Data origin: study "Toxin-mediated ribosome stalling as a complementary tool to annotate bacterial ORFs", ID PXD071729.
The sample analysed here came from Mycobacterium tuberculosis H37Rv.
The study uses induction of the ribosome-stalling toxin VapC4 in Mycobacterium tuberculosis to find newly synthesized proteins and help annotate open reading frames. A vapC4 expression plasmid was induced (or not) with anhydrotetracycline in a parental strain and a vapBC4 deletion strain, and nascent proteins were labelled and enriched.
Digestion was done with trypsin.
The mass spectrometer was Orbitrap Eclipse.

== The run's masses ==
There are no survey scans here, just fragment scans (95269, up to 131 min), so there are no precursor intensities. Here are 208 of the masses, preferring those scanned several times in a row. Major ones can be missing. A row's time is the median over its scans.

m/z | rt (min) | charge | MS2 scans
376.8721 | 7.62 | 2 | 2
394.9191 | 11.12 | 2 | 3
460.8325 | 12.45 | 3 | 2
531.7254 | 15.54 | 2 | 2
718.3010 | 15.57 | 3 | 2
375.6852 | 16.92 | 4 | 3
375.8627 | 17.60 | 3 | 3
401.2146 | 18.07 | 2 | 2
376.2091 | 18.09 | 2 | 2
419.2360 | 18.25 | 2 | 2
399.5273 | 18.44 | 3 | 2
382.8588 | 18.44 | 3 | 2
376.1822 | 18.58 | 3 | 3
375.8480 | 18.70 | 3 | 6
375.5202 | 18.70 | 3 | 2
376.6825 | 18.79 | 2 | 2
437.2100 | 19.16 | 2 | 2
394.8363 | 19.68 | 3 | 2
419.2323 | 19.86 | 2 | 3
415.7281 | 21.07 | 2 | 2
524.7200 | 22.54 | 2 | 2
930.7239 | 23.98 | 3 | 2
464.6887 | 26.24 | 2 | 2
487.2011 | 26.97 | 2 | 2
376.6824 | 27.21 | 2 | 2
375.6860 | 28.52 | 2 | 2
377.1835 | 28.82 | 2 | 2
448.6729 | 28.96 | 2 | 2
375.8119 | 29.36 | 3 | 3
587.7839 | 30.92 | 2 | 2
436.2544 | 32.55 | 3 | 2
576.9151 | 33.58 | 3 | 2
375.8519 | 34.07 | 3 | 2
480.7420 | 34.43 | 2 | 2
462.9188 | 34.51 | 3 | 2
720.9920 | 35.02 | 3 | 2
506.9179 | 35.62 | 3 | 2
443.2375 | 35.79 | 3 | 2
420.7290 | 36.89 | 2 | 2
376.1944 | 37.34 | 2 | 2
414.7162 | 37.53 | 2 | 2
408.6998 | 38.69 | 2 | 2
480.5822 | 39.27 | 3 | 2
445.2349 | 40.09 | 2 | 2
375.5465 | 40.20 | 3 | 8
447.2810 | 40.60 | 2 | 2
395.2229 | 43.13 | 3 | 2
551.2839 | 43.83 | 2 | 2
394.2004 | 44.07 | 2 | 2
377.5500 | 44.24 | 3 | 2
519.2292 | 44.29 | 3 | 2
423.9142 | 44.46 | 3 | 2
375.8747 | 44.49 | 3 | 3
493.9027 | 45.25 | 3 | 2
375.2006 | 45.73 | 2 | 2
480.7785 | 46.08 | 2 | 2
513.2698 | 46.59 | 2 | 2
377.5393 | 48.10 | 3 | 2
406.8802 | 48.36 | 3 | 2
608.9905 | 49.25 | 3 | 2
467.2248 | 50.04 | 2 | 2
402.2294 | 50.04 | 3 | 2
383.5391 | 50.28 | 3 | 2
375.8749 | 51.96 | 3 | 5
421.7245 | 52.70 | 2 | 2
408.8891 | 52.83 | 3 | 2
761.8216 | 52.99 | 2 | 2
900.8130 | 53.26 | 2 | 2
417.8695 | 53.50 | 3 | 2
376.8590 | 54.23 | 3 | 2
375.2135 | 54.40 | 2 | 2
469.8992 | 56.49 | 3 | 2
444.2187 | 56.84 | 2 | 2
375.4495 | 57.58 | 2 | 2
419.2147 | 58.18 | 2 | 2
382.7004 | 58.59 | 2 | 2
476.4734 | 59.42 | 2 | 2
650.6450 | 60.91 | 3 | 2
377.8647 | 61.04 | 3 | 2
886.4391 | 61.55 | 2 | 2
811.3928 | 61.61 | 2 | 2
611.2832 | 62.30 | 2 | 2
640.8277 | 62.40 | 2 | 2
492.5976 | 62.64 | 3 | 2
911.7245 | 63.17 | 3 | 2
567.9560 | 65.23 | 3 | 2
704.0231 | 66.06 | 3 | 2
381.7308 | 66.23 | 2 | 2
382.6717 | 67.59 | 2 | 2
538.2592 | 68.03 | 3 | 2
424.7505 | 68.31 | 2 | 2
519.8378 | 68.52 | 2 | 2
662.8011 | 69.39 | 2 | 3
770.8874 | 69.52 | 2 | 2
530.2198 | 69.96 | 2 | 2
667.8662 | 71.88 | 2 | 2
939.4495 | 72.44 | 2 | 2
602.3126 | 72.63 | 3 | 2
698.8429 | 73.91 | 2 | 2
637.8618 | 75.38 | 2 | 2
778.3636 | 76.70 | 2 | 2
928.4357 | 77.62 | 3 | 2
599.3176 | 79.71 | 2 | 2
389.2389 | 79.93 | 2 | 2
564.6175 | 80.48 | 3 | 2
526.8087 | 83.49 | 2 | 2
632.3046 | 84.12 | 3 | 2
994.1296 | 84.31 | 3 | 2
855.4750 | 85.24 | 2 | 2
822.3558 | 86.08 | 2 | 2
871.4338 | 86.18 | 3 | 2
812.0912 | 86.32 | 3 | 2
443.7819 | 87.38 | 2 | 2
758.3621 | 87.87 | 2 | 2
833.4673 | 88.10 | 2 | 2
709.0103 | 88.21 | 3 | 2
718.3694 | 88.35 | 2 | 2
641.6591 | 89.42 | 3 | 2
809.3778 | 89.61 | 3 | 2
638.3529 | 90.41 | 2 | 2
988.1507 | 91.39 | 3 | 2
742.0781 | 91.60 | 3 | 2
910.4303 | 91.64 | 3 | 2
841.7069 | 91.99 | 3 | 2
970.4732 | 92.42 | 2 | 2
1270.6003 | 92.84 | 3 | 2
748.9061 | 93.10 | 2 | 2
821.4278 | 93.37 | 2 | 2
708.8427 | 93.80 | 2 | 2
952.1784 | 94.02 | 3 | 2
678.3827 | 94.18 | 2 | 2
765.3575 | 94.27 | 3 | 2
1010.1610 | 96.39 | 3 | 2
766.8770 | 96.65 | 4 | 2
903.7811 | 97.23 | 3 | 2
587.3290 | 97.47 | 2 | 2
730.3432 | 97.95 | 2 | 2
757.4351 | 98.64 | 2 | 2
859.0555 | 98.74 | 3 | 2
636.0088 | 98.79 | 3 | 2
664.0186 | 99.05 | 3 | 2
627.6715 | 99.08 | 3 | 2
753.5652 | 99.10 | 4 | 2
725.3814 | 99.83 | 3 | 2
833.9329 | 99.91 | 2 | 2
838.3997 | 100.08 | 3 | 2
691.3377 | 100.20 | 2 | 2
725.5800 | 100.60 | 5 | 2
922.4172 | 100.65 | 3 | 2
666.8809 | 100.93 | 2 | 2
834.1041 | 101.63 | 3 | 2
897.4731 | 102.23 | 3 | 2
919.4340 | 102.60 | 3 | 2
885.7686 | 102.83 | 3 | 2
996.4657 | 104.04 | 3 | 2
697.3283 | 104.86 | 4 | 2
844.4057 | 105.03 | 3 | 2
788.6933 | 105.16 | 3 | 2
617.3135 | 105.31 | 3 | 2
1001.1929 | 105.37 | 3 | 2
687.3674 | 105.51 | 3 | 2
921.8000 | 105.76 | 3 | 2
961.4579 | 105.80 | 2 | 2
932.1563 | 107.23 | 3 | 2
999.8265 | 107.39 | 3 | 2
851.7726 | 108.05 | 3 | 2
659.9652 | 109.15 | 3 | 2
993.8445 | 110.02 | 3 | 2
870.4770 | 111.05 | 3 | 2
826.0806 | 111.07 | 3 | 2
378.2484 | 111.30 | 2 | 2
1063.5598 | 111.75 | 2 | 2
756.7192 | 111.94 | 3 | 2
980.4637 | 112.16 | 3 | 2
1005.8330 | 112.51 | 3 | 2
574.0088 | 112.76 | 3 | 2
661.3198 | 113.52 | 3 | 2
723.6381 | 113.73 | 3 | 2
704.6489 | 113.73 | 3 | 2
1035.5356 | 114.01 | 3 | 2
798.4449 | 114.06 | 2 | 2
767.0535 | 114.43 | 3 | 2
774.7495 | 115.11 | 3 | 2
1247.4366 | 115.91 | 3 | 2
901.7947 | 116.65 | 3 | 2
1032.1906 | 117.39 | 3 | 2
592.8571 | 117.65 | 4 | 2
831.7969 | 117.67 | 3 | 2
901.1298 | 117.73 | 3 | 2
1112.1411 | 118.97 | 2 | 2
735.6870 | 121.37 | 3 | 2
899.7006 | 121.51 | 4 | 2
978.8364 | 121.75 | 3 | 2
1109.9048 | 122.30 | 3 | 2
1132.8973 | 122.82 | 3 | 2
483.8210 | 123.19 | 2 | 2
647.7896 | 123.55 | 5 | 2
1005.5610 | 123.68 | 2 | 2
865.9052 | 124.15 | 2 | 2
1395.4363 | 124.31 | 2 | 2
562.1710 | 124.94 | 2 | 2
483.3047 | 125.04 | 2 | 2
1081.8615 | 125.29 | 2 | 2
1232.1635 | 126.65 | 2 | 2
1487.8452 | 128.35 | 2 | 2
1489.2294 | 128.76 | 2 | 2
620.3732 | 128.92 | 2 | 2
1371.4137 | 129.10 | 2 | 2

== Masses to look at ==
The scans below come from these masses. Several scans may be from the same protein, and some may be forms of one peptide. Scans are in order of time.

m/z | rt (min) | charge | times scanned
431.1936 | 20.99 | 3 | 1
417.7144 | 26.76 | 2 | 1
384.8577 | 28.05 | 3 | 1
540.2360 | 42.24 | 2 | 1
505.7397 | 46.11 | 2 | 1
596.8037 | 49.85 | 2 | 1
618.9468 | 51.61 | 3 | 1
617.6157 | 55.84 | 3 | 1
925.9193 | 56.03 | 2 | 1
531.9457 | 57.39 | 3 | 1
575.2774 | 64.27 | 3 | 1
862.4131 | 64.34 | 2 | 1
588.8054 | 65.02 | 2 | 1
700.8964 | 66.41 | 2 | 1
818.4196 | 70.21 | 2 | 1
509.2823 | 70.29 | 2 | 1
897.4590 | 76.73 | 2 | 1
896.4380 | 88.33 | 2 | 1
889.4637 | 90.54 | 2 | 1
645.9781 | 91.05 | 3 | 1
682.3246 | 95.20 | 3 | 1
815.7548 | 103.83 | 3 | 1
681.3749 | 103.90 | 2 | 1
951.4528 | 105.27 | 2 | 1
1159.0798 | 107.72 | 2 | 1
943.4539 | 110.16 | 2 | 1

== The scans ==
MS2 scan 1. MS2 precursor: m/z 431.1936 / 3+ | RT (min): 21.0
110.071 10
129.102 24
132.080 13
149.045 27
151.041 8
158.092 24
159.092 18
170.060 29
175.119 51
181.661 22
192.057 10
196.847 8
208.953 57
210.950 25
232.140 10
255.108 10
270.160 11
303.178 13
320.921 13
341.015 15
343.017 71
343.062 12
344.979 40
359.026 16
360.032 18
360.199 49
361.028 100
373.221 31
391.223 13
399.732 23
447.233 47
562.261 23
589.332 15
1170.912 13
Assigned peaks:
158.09 b2^2+
159.09 imm W
175.12 y1
232.14 y2
303.18 y3
360.20 y4
447.23 y5
562.26 y6
Matches:
- WKDGDQDSGAGR [very high]
From: DAPG hydrolase PhiG domain-containing protein (Rv1775, O33178)

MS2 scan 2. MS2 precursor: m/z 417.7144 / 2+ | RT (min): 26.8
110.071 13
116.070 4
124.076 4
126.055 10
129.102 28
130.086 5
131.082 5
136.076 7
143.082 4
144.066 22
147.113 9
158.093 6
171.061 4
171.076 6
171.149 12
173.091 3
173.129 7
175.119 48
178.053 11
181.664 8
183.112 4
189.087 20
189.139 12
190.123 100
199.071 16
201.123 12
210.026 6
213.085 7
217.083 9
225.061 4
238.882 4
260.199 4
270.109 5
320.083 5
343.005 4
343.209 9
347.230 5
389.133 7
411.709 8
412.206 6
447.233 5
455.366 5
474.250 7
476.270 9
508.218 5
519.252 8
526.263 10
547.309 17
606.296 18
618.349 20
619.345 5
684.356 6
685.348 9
Assigned peaks:
129.10 y1-18
130.09 y1-17
147.11 y1
189.09 a2
199.07 b2-18
217.08 b2
260.20 y2
270.11 b3-18
347.23 y3
476.27 y4
547.31 y5
618.35 y6
Matches:
- DTAAESLK [very high]
From: Possible conserved membrane protein (Rv0412c, P96258)

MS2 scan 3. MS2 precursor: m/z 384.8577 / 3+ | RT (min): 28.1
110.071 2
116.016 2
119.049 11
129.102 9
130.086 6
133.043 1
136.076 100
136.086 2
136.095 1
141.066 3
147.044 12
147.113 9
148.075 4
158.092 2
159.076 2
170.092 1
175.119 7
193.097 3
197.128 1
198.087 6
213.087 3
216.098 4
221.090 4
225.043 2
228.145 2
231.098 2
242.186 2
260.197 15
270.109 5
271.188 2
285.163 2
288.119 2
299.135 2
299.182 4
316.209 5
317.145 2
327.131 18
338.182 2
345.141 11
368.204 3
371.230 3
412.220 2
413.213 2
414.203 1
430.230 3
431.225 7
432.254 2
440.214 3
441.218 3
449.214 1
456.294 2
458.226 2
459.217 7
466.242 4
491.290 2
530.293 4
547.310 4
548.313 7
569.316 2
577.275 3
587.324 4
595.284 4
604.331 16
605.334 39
Assigned peaks:
133.04 imm C(cam)
136.08 imm Y
158.09 y1-17
175.12 y1
228.15 b2
271.19 a3
299.18 b3
338.18 y2
449.21 y3-17
459.22 b4
466.24 y3
577.28 y4-18
595.28 y4
Matches:
- RAAC[Carbamidomethyl]VEQYR [very high]
From: Putative fatty-acid--CoA ligase FadD21 (fadD21, P9WQ49)

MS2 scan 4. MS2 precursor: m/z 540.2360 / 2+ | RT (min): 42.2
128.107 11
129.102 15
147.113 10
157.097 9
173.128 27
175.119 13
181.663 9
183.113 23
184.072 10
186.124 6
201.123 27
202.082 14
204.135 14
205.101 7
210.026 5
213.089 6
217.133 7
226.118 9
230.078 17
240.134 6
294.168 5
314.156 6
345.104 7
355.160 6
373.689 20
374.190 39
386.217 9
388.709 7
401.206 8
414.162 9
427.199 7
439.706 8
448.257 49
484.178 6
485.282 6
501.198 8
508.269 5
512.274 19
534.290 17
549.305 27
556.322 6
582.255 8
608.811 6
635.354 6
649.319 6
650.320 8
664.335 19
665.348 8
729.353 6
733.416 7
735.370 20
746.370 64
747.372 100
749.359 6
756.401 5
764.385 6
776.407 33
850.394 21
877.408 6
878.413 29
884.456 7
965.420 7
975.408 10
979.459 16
Assigned peaks:
129.10 y1-18
147.11 y1
186.12 y2-18
202.08 a2
204.14 y2
230.08 b2
345.10 b3
448.26 y4
549.31 y5
664.34 y6
735.37 y7
850.39 y8
965.42 y9
Matches:
- NDDADTPFGK [very high]
From: DAPG hydrolase PhiG domain-containing protein (Rv1775, O33178)

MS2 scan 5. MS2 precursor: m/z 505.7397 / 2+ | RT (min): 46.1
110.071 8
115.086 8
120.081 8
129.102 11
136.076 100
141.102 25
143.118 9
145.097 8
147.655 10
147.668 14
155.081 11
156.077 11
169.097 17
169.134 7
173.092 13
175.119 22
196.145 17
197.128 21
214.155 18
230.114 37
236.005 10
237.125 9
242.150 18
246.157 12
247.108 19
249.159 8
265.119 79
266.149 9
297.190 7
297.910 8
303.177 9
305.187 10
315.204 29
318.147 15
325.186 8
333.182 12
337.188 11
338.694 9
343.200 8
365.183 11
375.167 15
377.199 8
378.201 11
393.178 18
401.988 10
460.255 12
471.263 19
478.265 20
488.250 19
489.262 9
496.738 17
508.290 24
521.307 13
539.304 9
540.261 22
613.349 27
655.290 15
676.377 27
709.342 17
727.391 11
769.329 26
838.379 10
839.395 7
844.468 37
Assigned peaks:
136.08 imm Y
175.12 y1
214.16 a2
242.15 b2
246.16 y2
377.20 y3
496.74 parent-18^2+
540.26 y4
655.29 y5
769.33 y6
Matches:
- QLNDYMAR [very high]
From: Possible conserved membrane protein (Rv0412c, P96258)

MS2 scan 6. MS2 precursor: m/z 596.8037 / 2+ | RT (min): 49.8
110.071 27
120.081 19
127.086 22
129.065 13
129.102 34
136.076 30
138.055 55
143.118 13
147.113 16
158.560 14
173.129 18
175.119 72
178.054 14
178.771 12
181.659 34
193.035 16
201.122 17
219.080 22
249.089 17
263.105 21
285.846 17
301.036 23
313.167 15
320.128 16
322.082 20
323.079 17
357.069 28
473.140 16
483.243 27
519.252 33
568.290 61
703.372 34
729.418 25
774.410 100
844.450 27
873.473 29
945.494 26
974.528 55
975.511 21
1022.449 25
Assigned peaks:
175.12 y1
219.08 b2
320.13 b3
519.25 y5
703.37 y7
774.41 y8
873.47 y9
974.53 y10
Matches:
- AM[Oxidation]TVAALSAADR [very high]
From: Probable transcriptional regulatory protein (Probably TetR-family) (Rv2506, O06169)

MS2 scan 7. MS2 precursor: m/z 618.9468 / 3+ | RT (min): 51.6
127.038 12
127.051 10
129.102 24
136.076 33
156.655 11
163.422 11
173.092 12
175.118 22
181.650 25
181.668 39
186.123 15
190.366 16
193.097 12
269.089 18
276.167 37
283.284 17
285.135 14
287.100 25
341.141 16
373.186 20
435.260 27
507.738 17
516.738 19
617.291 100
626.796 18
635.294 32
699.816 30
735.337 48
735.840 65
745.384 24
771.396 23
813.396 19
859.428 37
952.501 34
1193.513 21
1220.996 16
Assigned peaks:
136.08 imm Y
175.12 y1
269.09 b3-18
276.17 y2
287.10 b3
516.74 y8-17^2+
617.29 y5
635.29 y10^2+
699.82 y11^2+
735.34 y12^2+
735.84 y12^2+ iso1
745.38 y6
859.43 y7
Matches:
- GDNVAEGYW[Trp->Kynurenin]NKPDETR [high]
From: Putative fatty-acid--CoA ligase FadD21 (fadD21, P9WQ49)

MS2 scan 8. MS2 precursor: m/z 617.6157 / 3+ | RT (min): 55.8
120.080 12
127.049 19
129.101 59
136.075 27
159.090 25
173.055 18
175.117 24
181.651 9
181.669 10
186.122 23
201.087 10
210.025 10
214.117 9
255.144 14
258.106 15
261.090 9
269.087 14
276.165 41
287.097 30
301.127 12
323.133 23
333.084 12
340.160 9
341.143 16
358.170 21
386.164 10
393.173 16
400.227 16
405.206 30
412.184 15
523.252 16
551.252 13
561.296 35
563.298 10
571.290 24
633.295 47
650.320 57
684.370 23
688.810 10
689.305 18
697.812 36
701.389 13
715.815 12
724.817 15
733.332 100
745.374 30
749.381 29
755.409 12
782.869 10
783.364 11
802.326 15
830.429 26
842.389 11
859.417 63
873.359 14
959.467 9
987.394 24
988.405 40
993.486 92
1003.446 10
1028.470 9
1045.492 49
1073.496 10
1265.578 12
Relative to scan 7, the neutral mass is about 3.99 Da lighter. Recurring here: scan 7's b3, y1, y2, y6 and y7. Moved by the same mass, divided by the ion's charge: scan 7's y10^2+ to 633.30, y11^2+ to 697.81, y12^2+ to 733.33.
Assigned peaks:
136.08 imm Y
159.09 imm W
173.06 b2
175.12 y1
186.12 internal NV-28
201.09 internal AE
214.12 internal NV
258.11 internal AEG
269.09 b3-18
276.17 y2
287.10 b3
301.13 internal WN
358.17 a4
386.16 b4
405.21 y3
523.25 y8^2+
633.30 y10^2+
688.81 y11-18^2+
689.31 y11-17^2+
697.81 y11^2+
724.82 y12-17^2+
733.33 y12^2+
745.37 y6
782.87 y13^2+
783.36 y13^2+ iso1
842.39 y7-17
859.42 y7
1028.47 y8-17
1045.49 y8
1265.58 y10
Matches:
- GDNVAEGYWNKPDETR [very high]
From: Putative fatty-acid--CoA ligase FadD21 (fadD21, P9WQ49)

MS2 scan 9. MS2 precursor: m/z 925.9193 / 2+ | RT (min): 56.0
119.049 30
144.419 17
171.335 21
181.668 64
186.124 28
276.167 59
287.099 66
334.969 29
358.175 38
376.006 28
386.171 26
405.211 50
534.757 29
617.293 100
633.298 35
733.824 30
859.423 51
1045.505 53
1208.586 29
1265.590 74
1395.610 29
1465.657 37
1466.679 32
Same neutral mass as scan 8, at another charge and at about the same time. Shared peaks include scan 8's b3, b4, y2, y3, y7, y8, y10 and y10^2+.
Assigned peaks:
276.17 y2
287.10 b3
358.18 a4
386.17 b4
405.21 y3
617.29 y5
633.30 y10^2+
859.42 y7
1045.51 y8
1208.59 y9
1265.59 y10
1465.66 y12
Matches:
- GDNVAEGYWNKPDETR [very high]
From: Putative fatty-acid--CoA ligase FadD21 (fadD21, P9WQ49)

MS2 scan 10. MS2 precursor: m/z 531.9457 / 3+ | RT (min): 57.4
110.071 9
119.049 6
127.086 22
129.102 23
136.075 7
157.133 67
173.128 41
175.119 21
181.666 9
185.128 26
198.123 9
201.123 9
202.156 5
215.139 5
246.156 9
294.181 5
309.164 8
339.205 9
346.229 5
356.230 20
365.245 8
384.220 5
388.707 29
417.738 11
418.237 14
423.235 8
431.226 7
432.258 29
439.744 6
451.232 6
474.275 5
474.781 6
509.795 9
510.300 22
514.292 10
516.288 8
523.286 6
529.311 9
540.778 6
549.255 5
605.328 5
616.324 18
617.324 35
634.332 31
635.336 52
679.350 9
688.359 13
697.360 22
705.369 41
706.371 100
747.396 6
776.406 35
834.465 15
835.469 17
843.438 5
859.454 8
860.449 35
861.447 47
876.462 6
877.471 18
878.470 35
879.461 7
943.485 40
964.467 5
Assigned peaks:
110.07 imm H
173.13 a2
175.12 y1
201.12 b2
432.26 y4
514.29 b5
529.31 y5
540.78 y10^2+
688.36 y13-18^2+
697.36 y13^2+
943.49 y9
Matches:
- TVELAHPSTEPLGSR [high]
From: Possible conserved membrane protein (Rv0412c, P96258)
Probably mixed in: VGMPYVNQR, charge 2, m/z 532.27; its peaks: y4 516.29, y5 679.35, y6 776.41, y8 964.47

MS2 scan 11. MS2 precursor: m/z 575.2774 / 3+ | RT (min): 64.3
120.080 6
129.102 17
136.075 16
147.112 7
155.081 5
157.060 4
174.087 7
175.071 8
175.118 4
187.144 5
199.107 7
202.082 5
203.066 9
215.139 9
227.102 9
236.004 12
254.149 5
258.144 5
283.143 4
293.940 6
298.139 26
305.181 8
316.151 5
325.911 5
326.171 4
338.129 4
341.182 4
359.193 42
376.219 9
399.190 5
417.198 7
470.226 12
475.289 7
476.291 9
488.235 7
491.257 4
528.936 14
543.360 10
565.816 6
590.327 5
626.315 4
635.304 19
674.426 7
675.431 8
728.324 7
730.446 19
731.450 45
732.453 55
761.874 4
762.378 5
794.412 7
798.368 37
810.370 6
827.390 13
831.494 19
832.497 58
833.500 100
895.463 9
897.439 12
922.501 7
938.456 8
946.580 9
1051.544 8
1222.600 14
Assigned peaks:
120.08 imm F
129.10 y1-18
136.08 imm Y
147.11 y1
174.09 a2
202.08 b2
326.17 internal PEV
341.18 y3-18
359.19 y3
470.23 y4-18
488.24 y4
635.30 y5
728.32 b7
761.87 y13^2+
762.38 y13^2+ iso1
798.37 y6
810.37 b8-17
827.39 b8
897.44 y7
1222.60 y10
Matches:
- NSGDKPEVVYFEPDK [very high]
From: Putative fatty-acid--CoA ligase FadD21 (fadD21, P9WQ49)
Probably mixed in: DSITGVVVASAK, charge 2, m/z 573.82; its peaks: b2 203.07, y3 305.18, b3 316.15, y4 376.22, b4 417.20, y5 475.29, y8 730.45, y9 831.49

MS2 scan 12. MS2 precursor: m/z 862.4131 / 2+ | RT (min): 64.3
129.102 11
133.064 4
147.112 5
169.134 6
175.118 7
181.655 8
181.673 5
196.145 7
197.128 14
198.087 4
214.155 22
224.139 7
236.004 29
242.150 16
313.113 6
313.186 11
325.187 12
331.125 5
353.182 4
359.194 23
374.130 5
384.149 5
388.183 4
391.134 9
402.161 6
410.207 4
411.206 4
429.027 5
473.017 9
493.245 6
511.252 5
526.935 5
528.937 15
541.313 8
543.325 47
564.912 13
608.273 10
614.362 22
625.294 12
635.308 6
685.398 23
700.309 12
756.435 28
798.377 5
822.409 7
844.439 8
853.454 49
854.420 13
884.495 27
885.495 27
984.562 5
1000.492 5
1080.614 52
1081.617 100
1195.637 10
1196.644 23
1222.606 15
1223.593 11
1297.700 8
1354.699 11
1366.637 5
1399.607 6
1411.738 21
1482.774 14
Same neutral mass as scan 11, in a different charge state and at about the same time. Recurring here: scan 11's y1, y3, y5, y6 and y10.
Assigned peaks:
129.10 y1-18
147.11 y1
359.19 y3
374.13 b4
635.31 y5
798.38 y6
1222.61 y10
Matches:
- NSGDKPEVVYFEPDK [high]
From: Putative fatty-acid--CoA ligase FadD21 (fadD21, P9WQ49)
Probably mixed in: QLAGGTDPVQAAAPGTIR, charge 2, m/z 861.96; its peaks: y1 175.12, b2 242.15, b3 313.19, y5 543.33, y6 614.36, y7 685.40, y8 756.44, y9 884.50, y11 1080.61

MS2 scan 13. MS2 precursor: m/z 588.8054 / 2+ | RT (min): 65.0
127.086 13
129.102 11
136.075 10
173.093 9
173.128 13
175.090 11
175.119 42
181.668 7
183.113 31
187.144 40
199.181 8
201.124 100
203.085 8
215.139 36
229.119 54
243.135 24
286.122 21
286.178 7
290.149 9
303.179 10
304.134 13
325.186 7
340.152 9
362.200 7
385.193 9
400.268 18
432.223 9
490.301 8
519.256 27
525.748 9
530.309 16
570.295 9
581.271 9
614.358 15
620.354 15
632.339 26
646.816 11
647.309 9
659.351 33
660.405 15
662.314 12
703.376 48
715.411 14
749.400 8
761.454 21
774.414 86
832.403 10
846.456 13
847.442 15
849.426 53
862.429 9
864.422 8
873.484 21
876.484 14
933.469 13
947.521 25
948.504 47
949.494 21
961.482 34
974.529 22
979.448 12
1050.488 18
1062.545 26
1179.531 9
Relative to scan 6, this peptide measures about 16.00 Da lighter. Recurring here: that scan's y1, y5, y7, y8, y9 and y10. Shifted by that mass: scan 6's b2 to 203.09, b3 to 304.13.
Assigned peaks:
175.09 a2
175.12 y1
203.09 b2
286.12 b3-18
290.15 y2
304.13 b3
385.19 b4-18
432.22 y4
519.26 y5
632.34 y6
703.38 y7
774.41 y8
873.48 y9
974.53 y10
Matches:
- AMTVAALSAADR [very high]
From: Probable transcriptional regulatory protein (Probably TetR-family) (Rv2506, O06169)
Probably mixed in: EVEILEADDEGYPKR, charge 3, m/z 588.29; its peaks: b2 229.12, y3 400.27, y5 620.35, y6 749.40, y7 864.42, y8 979.45, y9 1050.49, y10 1179.53

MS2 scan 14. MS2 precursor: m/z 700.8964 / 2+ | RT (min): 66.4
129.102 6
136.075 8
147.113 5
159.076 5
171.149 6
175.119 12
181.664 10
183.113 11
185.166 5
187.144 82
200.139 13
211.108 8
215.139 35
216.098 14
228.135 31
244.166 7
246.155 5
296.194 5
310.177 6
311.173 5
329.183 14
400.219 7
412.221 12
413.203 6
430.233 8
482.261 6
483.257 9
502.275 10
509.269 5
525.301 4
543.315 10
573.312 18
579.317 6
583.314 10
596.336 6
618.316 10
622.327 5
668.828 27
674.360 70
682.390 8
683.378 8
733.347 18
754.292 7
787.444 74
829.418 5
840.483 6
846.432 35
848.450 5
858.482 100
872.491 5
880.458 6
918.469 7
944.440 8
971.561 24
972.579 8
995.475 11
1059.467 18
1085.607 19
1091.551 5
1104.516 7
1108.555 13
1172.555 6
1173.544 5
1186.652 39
Assigned peaks:
175.12 y1
187.14 a2
215.14 b2
216.10 internal TN
246.16 y2
311.17 internal ITN-18
329.18 internal ITN
400.22 internal TNLA
412.22 b4-18
413.20 b4-17
430.23 b4
502.28 y4
525.30 b5-18
543.32 b5
573.31 y5
596.34 b6-18
674.36 y6
787.44 y7
858.48 y8
971.56 y9
1085.61 y10
1186.65 y11
Matches:
- TITNLAITAQQAR [very high]
From: Possible conserved membrane protein (Rv0412c, P96258)
Probably mixed in: LNLDDM[Oxidation]VTTAYK, charge 2, m/z 700.34; its peaks: y1 147.11, b2 228.14, y2 310.18, y4 482.26, y5 583.31, y7 829.42, y8 944.44, y9 1059.47, y10 1172.56

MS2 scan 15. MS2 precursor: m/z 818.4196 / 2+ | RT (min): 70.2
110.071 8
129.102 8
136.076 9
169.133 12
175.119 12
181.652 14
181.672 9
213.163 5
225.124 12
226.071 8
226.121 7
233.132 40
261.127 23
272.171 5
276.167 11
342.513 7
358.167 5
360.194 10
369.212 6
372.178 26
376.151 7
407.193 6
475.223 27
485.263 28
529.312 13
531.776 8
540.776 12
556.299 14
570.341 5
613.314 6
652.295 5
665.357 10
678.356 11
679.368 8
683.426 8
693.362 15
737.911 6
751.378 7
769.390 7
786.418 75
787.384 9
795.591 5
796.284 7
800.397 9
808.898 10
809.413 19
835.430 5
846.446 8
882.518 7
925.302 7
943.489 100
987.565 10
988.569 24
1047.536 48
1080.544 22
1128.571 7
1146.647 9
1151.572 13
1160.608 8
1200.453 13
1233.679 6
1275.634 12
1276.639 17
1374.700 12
Against scan 10, this peptide measures about 42.01 Da heavier. The peaks in common include scan 10's y1, y5, y9 and y10^2+. Shifted by that mass: that scan's b5 to 556.30.
Assigned peaks:
110.07 imm H
175.12 y1
225.12 b2-18
372.18 b3
485.26 b4
529.31 y5
531.78 y10-18^2+
540.78 y10^2+
556.30 b5
693.36 b6
809.41 parent-18^2+
846.45 y8
943.49 y9
1080.54 y10
1151.57 y11
1374.70 b13
Matches:
- [Acetyl]-TVELAHPSTEPLGSR [very high]
From: Possible conserved membrane protein (Rv0412c, P96258)

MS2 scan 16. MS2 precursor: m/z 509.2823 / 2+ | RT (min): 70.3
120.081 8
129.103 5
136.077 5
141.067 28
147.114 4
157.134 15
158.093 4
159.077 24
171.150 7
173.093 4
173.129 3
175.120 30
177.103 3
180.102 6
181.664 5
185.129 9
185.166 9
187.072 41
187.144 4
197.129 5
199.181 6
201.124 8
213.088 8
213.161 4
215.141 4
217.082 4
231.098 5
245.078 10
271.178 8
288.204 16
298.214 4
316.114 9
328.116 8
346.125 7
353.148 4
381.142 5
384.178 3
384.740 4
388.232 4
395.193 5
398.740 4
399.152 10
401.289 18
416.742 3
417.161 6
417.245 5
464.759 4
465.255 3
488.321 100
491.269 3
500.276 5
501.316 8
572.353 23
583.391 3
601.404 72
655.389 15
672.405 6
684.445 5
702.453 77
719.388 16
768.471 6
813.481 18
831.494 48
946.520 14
Assigned peaks:
158.09 y1-17
159.08 a2
173.13 internal LS-28
175.12 y1
187.07 b2
187.14 internal TL-28
197.13 internal TL-18
201.12 internal LS
213.09 internal ET-18
215.14 internal TL
217.08 internal DE-28
231.10 internal ET
245.08 internal DE
271.18 y2-17
288.20 y2
316.11 b3
328.12 internal DET-18
346.13 internal DET
399.15 b4-18
401.29 y3
417.16 b4
464.76 y8-18^2+
465.26 y8-17^2+
488.32 y4
500.28 parent-18^2+
583.39 y5-18
601.40 y5
684.45 y6-18
702.45 y6
813.48 y7-18
831.49 y7
946.52 y8
Matches:
- ADETLSLIR [very high]
From: Possible conserved membrane protein (Rv0412c, P96258)

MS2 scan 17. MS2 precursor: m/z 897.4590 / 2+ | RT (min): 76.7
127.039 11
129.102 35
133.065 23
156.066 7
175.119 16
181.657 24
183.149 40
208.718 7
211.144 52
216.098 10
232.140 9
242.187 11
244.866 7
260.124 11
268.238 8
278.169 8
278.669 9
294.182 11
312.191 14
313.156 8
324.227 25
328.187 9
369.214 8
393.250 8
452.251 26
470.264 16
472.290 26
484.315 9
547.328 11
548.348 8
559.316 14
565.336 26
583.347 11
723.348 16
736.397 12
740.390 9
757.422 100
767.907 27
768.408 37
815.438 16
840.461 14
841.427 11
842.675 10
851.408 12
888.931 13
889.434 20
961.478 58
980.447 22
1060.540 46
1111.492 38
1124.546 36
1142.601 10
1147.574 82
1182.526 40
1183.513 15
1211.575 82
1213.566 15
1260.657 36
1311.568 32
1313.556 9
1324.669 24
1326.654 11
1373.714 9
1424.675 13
Assigned peaks:
175.12 y1
260.12 b3
294.18 internal TPL-18
312.19 internal TPL
324.23 internal PLL
369.21 internal GTPL
452.25 b5-18
470.26 b5
472.29 y4
559.32 y5
565.34 b6-18
583.35 b6
740.39 y7-17
757.42 y7
767.91 y14^2+
768.41 y14^2+ iso1
815.44 b8-18
840.46 y8-64
961.48 y9
1060.54 y10-64
1124.55 y10
1147.57 y11-64
1211.58 y11
1260.66 y12-64
1324.67 y12
Matches:
- TGTPLLSYGM[Oxidation]PTSPTVR [very high]
From: Putative fatty-acid--CoA ligase FadD21 (fadD21, P9WQ49)

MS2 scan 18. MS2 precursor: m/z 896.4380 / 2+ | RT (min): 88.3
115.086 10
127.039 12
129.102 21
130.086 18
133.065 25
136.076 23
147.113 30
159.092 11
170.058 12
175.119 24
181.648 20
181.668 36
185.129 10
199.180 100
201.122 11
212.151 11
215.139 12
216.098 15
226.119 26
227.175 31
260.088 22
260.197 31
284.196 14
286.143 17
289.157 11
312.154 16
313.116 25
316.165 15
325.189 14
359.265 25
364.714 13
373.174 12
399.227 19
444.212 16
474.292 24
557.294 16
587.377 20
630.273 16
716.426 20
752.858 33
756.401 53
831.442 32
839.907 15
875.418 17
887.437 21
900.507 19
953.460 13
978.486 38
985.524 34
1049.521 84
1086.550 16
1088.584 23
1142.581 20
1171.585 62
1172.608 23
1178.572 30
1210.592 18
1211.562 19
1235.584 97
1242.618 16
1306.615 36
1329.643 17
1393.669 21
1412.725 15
Assigned peaks:
129.10 y1-18
130.09 y1-17
147.11 y1
199.18 a2
216.10 internal SAG
227.18 b2
260.09 internal GDS
260.20 y2
284.20 b3
359.27 y3
373.17 internal LGDS
399.23 b4
474.29 y4
557.29 b6
587.38 y5
716.43 y6
831.44 y7
839.91 y16^2+
887.44 parent-18^2+
978.49 y8
985.52 y9-64
1049.52 y9
1171.59 y11-64
1178.57 y10
1235.58 y11
1242.62 y12-64
1306.62 y12
1393.67 y13
Matches:
- LLGDSAGEAM[Oxidation]DELDVIK [very high]
From: Putative fatty-acid--CoA ligase FadD21 (fadD21, P9WQ49)

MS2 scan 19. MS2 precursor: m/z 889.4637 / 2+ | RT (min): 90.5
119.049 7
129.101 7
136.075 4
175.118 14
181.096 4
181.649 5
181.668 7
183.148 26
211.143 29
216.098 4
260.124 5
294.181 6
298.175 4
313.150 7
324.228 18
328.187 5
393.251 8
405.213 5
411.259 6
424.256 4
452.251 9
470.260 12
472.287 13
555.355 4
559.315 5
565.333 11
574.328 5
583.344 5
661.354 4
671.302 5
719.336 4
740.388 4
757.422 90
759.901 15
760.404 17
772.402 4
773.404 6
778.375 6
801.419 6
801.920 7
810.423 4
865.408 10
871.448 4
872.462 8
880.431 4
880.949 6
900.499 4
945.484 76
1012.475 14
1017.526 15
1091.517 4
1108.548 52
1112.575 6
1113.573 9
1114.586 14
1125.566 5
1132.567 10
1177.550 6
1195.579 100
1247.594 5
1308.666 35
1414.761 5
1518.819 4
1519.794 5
Against scan 17, the neutral mass is about 15.99 Da lighter. The peaks in common include that scan's b3, b5, b6, y1, y4, y5 and y7. Shifted by that mass, divided by the ion's charge: scan 17's y9 to 945.48, y10 to 1108.55, y11 to 1195.58, y12 to 1308.67, y14^2+ to 759.90.
Assigned peaks:
136.08 imm Y
175.12 y1
183.15 internal PL-28
211.14 internal PL
260.12 b3
298.18 internal PTV
324.23 internal PLL
411.26 internal PLLS
452.25 b5-18
470.26 b5
472.29 y4
559.32 y5
565.33 b6-18
583.34 b6
740.39 y7-17
757.42 y7
759.90 y14^2+
760.40 y14^2+ iso1
801.42 y15-18^2+
801.92 y15-17^2+
810.42 y15^2+
871.45 y8-17
872.46 b9-18
880.95 parent-17^2+
945.48 y9
1091.52 y10-17
1108.55 y10
1177.55 y11-18
1195.58 y11
1308.67 y12
1518.82 y14
Matches:
- TGTPLLSYGMPTSPTVR [very high]
From: Putative fatty-acid--CoA ligase FadD21 (fadD21, P9WQ49)

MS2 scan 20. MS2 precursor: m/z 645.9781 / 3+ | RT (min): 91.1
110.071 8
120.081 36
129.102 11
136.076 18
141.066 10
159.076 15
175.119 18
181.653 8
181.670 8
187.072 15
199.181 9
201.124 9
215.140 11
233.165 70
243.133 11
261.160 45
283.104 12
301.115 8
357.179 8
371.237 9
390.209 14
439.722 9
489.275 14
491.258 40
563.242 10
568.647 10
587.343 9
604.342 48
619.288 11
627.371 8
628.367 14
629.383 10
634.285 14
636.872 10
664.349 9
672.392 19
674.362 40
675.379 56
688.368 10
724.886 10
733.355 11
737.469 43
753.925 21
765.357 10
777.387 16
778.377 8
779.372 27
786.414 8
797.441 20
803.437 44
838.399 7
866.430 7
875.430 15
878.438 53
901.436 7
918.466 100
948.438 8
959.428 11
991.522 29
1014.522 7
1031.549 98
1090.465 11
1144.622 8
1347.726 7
Assigned peaks:
120.08 imm F
129.10 y1-18
159.08 a2
187.07 b2
674.36 y12^2+
724.89 y13^2+
866.43 y16-18^2+
875.43 y16^2+
1347.73 y12
Matches:
- GEDDATPAFDKLDEALTK [low]
From: Possible conserved membrane protein (Rv0412c, P96258), if the peptide is right
Probably mixed in: FLLDQAITSAGR, charge 2, m/z 646.35; its peaks: y1 175.12, b2 261.16, y4 390.21, b4 489.28, y5 491.26, y6 604.34, y7 675.38, b6 688.37, y8 803.44, y9 918.47, y10 1031.55

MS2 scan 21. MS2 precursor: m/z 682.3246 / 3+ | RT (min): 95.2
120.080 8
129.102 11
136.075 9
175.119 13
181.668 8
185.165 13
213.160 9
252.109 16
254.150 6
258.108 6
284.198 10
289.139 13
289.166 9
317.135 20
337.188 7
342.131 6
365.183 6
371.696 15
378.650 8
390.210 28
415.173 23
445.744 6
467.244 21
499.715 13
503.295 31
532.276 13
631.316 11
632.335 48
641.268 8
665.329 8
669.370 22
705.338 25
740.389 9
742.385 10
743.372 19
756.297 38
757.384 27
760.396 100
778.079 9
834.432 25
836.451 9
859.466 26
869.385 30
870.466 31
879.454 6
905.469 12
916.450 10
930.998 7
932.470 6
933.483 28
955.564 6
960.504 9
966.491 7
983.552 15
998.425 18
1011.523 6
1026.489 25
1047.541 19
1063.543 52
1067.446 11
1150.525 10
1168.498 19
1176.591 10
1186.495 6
Assigned peaks:
136.08 imm Y
175.12 y1
252.11 b2
258.11 internal QE
289.17 y3
342.13 internal PED
371.70 y7-18^2+
378.65 b6^2+
390.21 y4
415.17 b3
499.72 b8^2+
503.30 y5
632.34 y6
641.27 b5
742.39 y7-18
743.37 y7-17
756.30 b6
760.40 y7
859.47 y8
869.39 b7
960.50 y9
998.43 b8
1047.54 y10
1067.45 b9-18
1168.50 b10-18
1176.59 y11
1186.50 b10
Matches:
- NHYPEDIESTVQEITGGR [very high]
From: Putative fatty-acid--CoA ligase FadD21 (fadD21, P9WQ49)
Probably mixed in: VRGDTVEIIPSYEELAVR, charge 3, m/z 682.70; its peaks: b7 757.38, b8 870.47, y7 879.45, y8 966.49, b9 983.55, y9 1063.54

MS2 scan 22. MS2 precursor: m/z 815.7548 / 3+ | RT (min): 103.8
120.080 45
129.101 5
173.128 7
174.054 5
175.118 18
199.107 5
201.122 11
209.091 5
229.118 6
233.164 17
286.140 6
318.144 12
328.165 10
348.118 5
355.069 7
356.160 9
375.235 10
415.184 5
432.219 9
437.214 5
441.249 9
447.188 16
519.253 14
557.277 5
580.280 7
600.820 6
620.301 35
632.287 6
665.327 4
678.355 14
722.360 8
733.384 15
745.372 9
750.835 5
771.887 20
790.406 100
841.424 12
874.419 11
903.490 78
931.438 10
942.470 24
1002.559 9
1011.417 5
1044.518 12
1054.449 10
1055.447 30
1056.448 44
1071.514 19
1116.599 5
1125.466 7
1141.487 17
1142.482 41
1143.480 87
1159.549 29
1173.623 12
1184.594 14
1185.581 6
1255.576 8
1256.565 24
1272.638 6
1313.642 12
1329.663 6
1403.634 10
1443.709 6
Assigned peaks:
175.12 y1
201.12 internal DI-28
229.12 internal DI
286.14 internal GLD
415.18 internal DADI
432.22 y4
519.25 y5
580.28 b11^2+
620.30 y6
632.29 b6
665.33 b13^2+
722.36 b14^2+
733.38 y7
745.37 b7
771.89 b15^2+
790.41 y8
874.42 b8
903.49 y9
931.44 b9
1002.56 y10
1044.52 b10
1116.60 y11
1159.55 b11
1173.62 y12
1272.64 b12
1329.66 b13
1443.71 b14
Matches:
- KTTDADIEGLDLGNVLGITSGAER [very high]
From: Putative fatty-acid--CoA ligase FadD21 (fadD21, P9WQ49)

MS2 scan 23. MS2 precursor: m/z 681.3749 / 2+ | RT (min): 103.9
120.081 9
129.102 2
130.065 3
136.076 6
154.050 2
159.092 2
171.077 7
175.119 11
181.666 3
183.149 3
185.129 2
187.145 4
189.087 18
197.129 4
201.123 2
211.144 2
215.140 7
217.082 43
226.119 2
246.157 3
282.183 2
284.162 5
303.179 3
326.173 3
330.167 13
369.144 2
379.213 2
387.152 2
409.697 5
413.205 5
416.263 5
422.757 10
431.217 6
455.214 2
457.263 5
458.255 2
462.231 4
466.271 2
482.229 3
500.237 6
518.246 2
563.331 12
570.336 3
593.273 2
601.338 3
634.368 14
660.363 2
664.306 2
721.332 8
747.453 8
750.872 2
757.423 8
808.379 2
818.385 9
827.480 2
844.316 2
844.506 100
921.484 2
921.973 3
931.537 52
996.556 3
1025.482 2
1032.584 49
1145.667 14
Assigned peaks:
120.08 imm F
175.12 y1
183.15 internal PL-28
185.13 internal LA
187.15 internal LT-28
189.09 a2
197.13 internal LT-18
211.14 internal PL
215.14 internal LT
217.08 b2
282.18 internal PLA
303.18 y2
330.17 b3
413.21 b4-18
416.26 y3
422.76 y7^2+
431.22 b4
457.26 y8-18^2+
466.27 y8^2+
500.24 b5-18
518.25 b5
563.33 y4
634.37 y5
747.45 y6
827.48 y7-17
844.51 y7
931.54 y8
1032.58 y9
1145.67 y10
Matches:
- SELTSPLAFLQR [very high]
From: Putative fatty-acid--CoA ligase FadD21 (fadD21, P9WQ49)

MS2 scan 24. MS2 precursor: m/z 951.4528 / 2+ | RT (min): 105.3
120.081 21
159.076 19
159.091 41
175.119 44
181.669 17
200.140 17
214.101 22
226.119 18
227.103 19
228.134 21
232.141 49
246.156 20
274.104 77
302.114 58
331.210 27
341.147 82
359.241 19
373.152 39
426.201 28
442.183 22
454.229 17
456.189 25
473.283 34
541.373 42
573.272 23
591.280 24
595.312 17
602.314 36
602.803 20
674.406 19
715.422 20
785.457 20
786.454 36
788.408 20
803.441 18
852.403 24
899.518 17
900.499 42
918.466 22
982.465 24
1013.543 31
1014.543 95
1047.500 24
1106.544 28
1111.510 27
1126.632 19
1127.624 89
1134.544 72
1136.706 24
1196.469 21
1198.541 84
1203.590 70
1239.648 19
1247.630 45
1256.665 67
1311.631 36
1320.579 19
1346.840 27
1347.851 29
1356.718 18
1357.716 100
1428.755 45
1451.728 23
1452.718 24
Assigned peaks:
120.08 imm F
159.08 b2
175.12 y1
232.14 y2
274.10 b3
331.21 y3
426.20 b5-18
573.27 b6-18
591.28 b6
803.44 y7-64
918.47 y8-64
982.47 y8
1111.51 y9
1134.54 y10-64
1198.54 y10
1247.63 y11-64
1311.63 y11
1451.73 y13-64
Matches:
- TGDLGFLSEDEM[Oxidation]FIVGR [very high]
From: Putative fatty-acid--CoA ligase FadD21 (fadD21, P9WQ49)
Probably mixed in: WDATATELNNALQNLAR, charge 2, m/z 950.98; its peaks: y2 246.16, b2 302.11, y3 359.24, b3 373.15, y4 473.28, y10 1126.63, y12 1356.72

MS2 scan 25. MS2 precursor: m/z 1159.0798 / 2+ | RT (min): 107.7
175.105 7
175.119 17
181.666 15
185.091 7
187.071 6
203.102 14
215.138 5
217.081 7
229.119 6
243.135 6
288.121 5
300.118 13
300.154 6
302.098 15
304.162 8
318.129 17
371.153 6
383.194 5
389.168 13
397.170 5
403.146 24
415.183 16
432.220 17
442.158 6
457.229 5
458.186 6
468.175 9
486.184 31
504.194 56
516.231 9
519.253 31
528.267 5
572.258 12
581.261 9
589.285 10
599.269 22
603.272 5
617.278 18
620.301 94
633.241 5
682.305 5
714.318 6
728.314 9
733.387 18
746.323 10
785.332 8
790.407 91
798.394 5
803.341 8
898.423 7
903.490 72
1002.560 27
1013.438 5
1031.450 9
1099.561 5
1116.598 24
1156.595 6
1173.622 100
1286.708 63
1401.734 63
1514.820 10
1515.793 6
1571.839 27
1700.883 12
Relative to scan 22, the neutral mass is about 128.10 Da lighter. The peaks in common include that scan's y5, y6, y7, y8, y9, y10, y11 and y12. Moved by the same mass: scan 22's b6 to 504.19 (b5 here), b7 to 617.28 (b6 here), b8 to 746.32 (b7 here), b9 to 803.34 (b8 here), b11 to 1031.45 (b10 here).
Assigned peaks:
175.11 a2
175.12 y1
185.09 b2-18
187.07 internal DA
203.10 b2
215.14 internal IT
217.08 internal TD
229.12 internal DI
243.14 internal IE
288.12 internal TDA
300.12 b3-18
300.15 internal ADI
302.10 internal DAD
304.16 y2
318.13 b3
371.15 b4-18
389.17 b4
403.15 internal TDAD
415.18 internal DADI
432.22 y4
486.18 b5-18
504.19 b5
519.25 y5
589.29 a6
599.27 b6-18
603.27 y6-17
617.28 b6
620.30 y6
728.31 b7-18
733.39 y7
746.32 b7
785.33 b8-18
790.41 y8
803.34 b8
898.42 b9-18
903.49 y9
1002.56 y10
1013.44 b10-18
1031.45 b10
1116.60 y11
1156.60 y12-17
1173.62 y12
1286.71 y13
1401.73 y14
1514.82 y15
1571.84 y16
1700.88 y17
Matches:
- TTDADIEGLDLGNVLGITSGAER [very high]
From: Putative fatty-acid--CoA ligase FadD21 (fadD21, P9WQ49)

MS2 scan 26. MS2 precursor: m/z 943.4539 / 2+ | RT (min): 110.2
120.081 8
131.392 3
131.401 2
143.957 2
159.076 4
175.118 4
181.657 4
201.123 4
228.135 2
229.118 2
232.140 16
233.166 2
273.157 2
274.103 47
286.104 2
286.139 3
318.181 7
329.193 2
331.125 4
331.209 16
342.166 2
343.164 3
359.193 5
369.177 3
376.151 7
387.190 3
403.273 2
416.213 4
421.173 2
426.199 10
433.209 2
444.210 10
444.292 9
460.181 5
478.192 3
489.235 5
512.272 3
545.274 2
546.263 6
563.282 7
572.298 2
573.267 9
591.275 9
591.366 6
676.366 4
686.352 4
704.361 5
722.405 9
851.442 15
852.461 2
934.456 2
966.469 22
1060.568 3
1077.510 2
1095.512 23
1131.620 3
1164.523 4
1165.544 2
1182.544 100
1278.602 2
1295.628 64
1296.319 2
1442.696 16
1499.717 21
Relative to scan 24, this peptide measures about 16.00 Da lighter. The peaks in common include scan 24's b2, b3, b6, y1, y2 and y3. Shifted by that mass: that scan's y8 to 966.47, y9 to 1095.51, y10 to 1182.54, y11 to 1295.63.
Assigned peaks:
120.08 imm F
159.08 b2
175.12 y1
201.12 internal LS
229.12 internal DL
232.14 y2
274.10 b3
286.14 internal GDL
318.18 internal LGF
331.21 y3
343.16 internal GDLG
359.19 a4
369.18 b4-18
387.19 b4
416.21 a5
426.20 b5-18
433.21 internal DLGF
444.21 b5
444.29 y4
563.28 a6
573.27 b6-18
591.28 b6
591.37 y5
676.37 a7
686.35 b7-18
704.36 b7
722.41 y6
851.44 y7
934.46 parent-18^2+
966.47 y8
1077.51 y9-18
1095.51 y9
1182.54 y10
1278.60 y11-17
1295.63 y11
1442.70 y12
1499.72 y13
Matches:
- TGDLGFLSEDEMFIVGR [very high]
From: Putative fatty-acid--CoA ligase FadD21 (fadD21, P9WQ49)

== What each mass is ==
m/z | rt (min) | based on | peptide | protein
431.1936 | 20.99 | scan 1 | WKDGDQDSGAGR | DAPG hydrolase PhiG domain-containing protein (O33178)
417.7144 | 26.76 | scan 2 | DTAAESLK | Possible conserved membrane protein (P96258)
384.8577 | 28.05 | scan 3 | RAAC[Carbamidomethyl]VEQYR | fadD21
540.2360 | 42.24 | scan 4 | NDDADTPFGK | DAPG hydrolase PhiG domain-containing protein (O33178)
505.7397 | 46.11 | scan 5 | QLNDYMAR | Possible conserved membrane protein (P96258)
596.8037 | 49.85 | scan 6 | AM[Oxidation]TVAALSAADR | Probable transcriptional regulatory protein (Probably TetR-family) (O06169)
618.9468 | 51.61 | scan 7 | GDNVAEGYW[Trp->Kynurenin]NKPDETR | fadD21
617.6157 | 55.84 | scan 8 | GDNVAEGYWNKPDETR | fadD21
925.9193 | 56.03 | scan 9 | GDNVAEGYWNKPDETR | fadD21
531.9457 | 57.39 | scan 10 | TVELAHPSTEPLGSR | Possible conserved membrane protein (P96258)
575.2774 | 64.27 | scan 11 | NSGDKPEVVYFEPDK | fadD21
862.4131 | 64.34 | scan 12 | NSGDKPEVVYFEPDK | fadD21
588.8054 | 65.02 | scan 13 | AMTVAALSAADR | Probable transcriptional regulatory protein (Probably TetR-family) (O06169)
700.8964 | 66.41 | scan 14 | TITNLAITAQQAR | Possible conserved membrane protein (P96258)
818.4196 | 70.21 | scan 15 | [Acetyl]-TVELAHPSTEPLGSR | Possible conserved membrane protein (P96258)
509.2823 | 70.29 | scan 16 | ADETLSLIR | Possible conserved membrane protein (P96258)
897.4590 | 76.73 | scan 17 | TGTPLLSYGM[Oxidation]PTSPTVR | fadD21
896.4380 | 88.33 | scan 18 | LLGDSAGEAM[Oxidation]DELDVIK | fadD21
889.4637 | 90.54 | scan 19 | TGTPLLSYGMPTSPTVR | fadD21
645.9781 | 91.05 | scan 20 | GEDDATPAFDKLDEALTK (uncertain) | Possible conserved membrane protein (P96258), if the peptide is right
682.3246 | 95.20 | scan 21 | NHYPEDIESTVQEITGGR | fadD21
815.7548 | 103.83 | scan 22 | KTTDADIEGLDLGNVLGITSGAER | fadD21
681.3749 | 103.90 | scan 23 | SELTSPLAFLQR | fadD21
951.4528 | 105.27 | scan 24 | TGDLGFLSEDEM[Oxidation]FIVGR | fadD21
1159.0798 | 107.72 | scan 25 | TTDADIEGLDLGNVLGITSGAER | fadD21
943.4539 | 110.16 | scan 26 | TGDLGFLSEDEMFIVGR | fadD21

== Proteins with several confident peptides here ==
- Scans 1 and 4: 2 peptides of DAPG hydrolase PhiG domain-containing protein (Rv1775, O33178). These scans cover residues 11-20 and 119-130 of its 272 residues.
- Scans 2, 5, 10, 14, 15 and 16: 5 peptides of Possible conserved membrane protein (Rv0412c, P96258). These scans cover residues 2-16, 269-298 and 319-326 of its 439 residues. Scan 20 may belong here too.
- Scans 3, 7, 8, 9, 11, 12, 17, 18, 19, 21, 22, 23, 24, 25 and 26: 10 peptides of Putative fatty-acid--CoA ligase FadD21 (fadD21, P9WQ49). These scans cover residues 238-249, 278-301, 341-355, 368-384, 406-421, 443-459, 470-487, 509-525 and 561-569 of its 578 residues.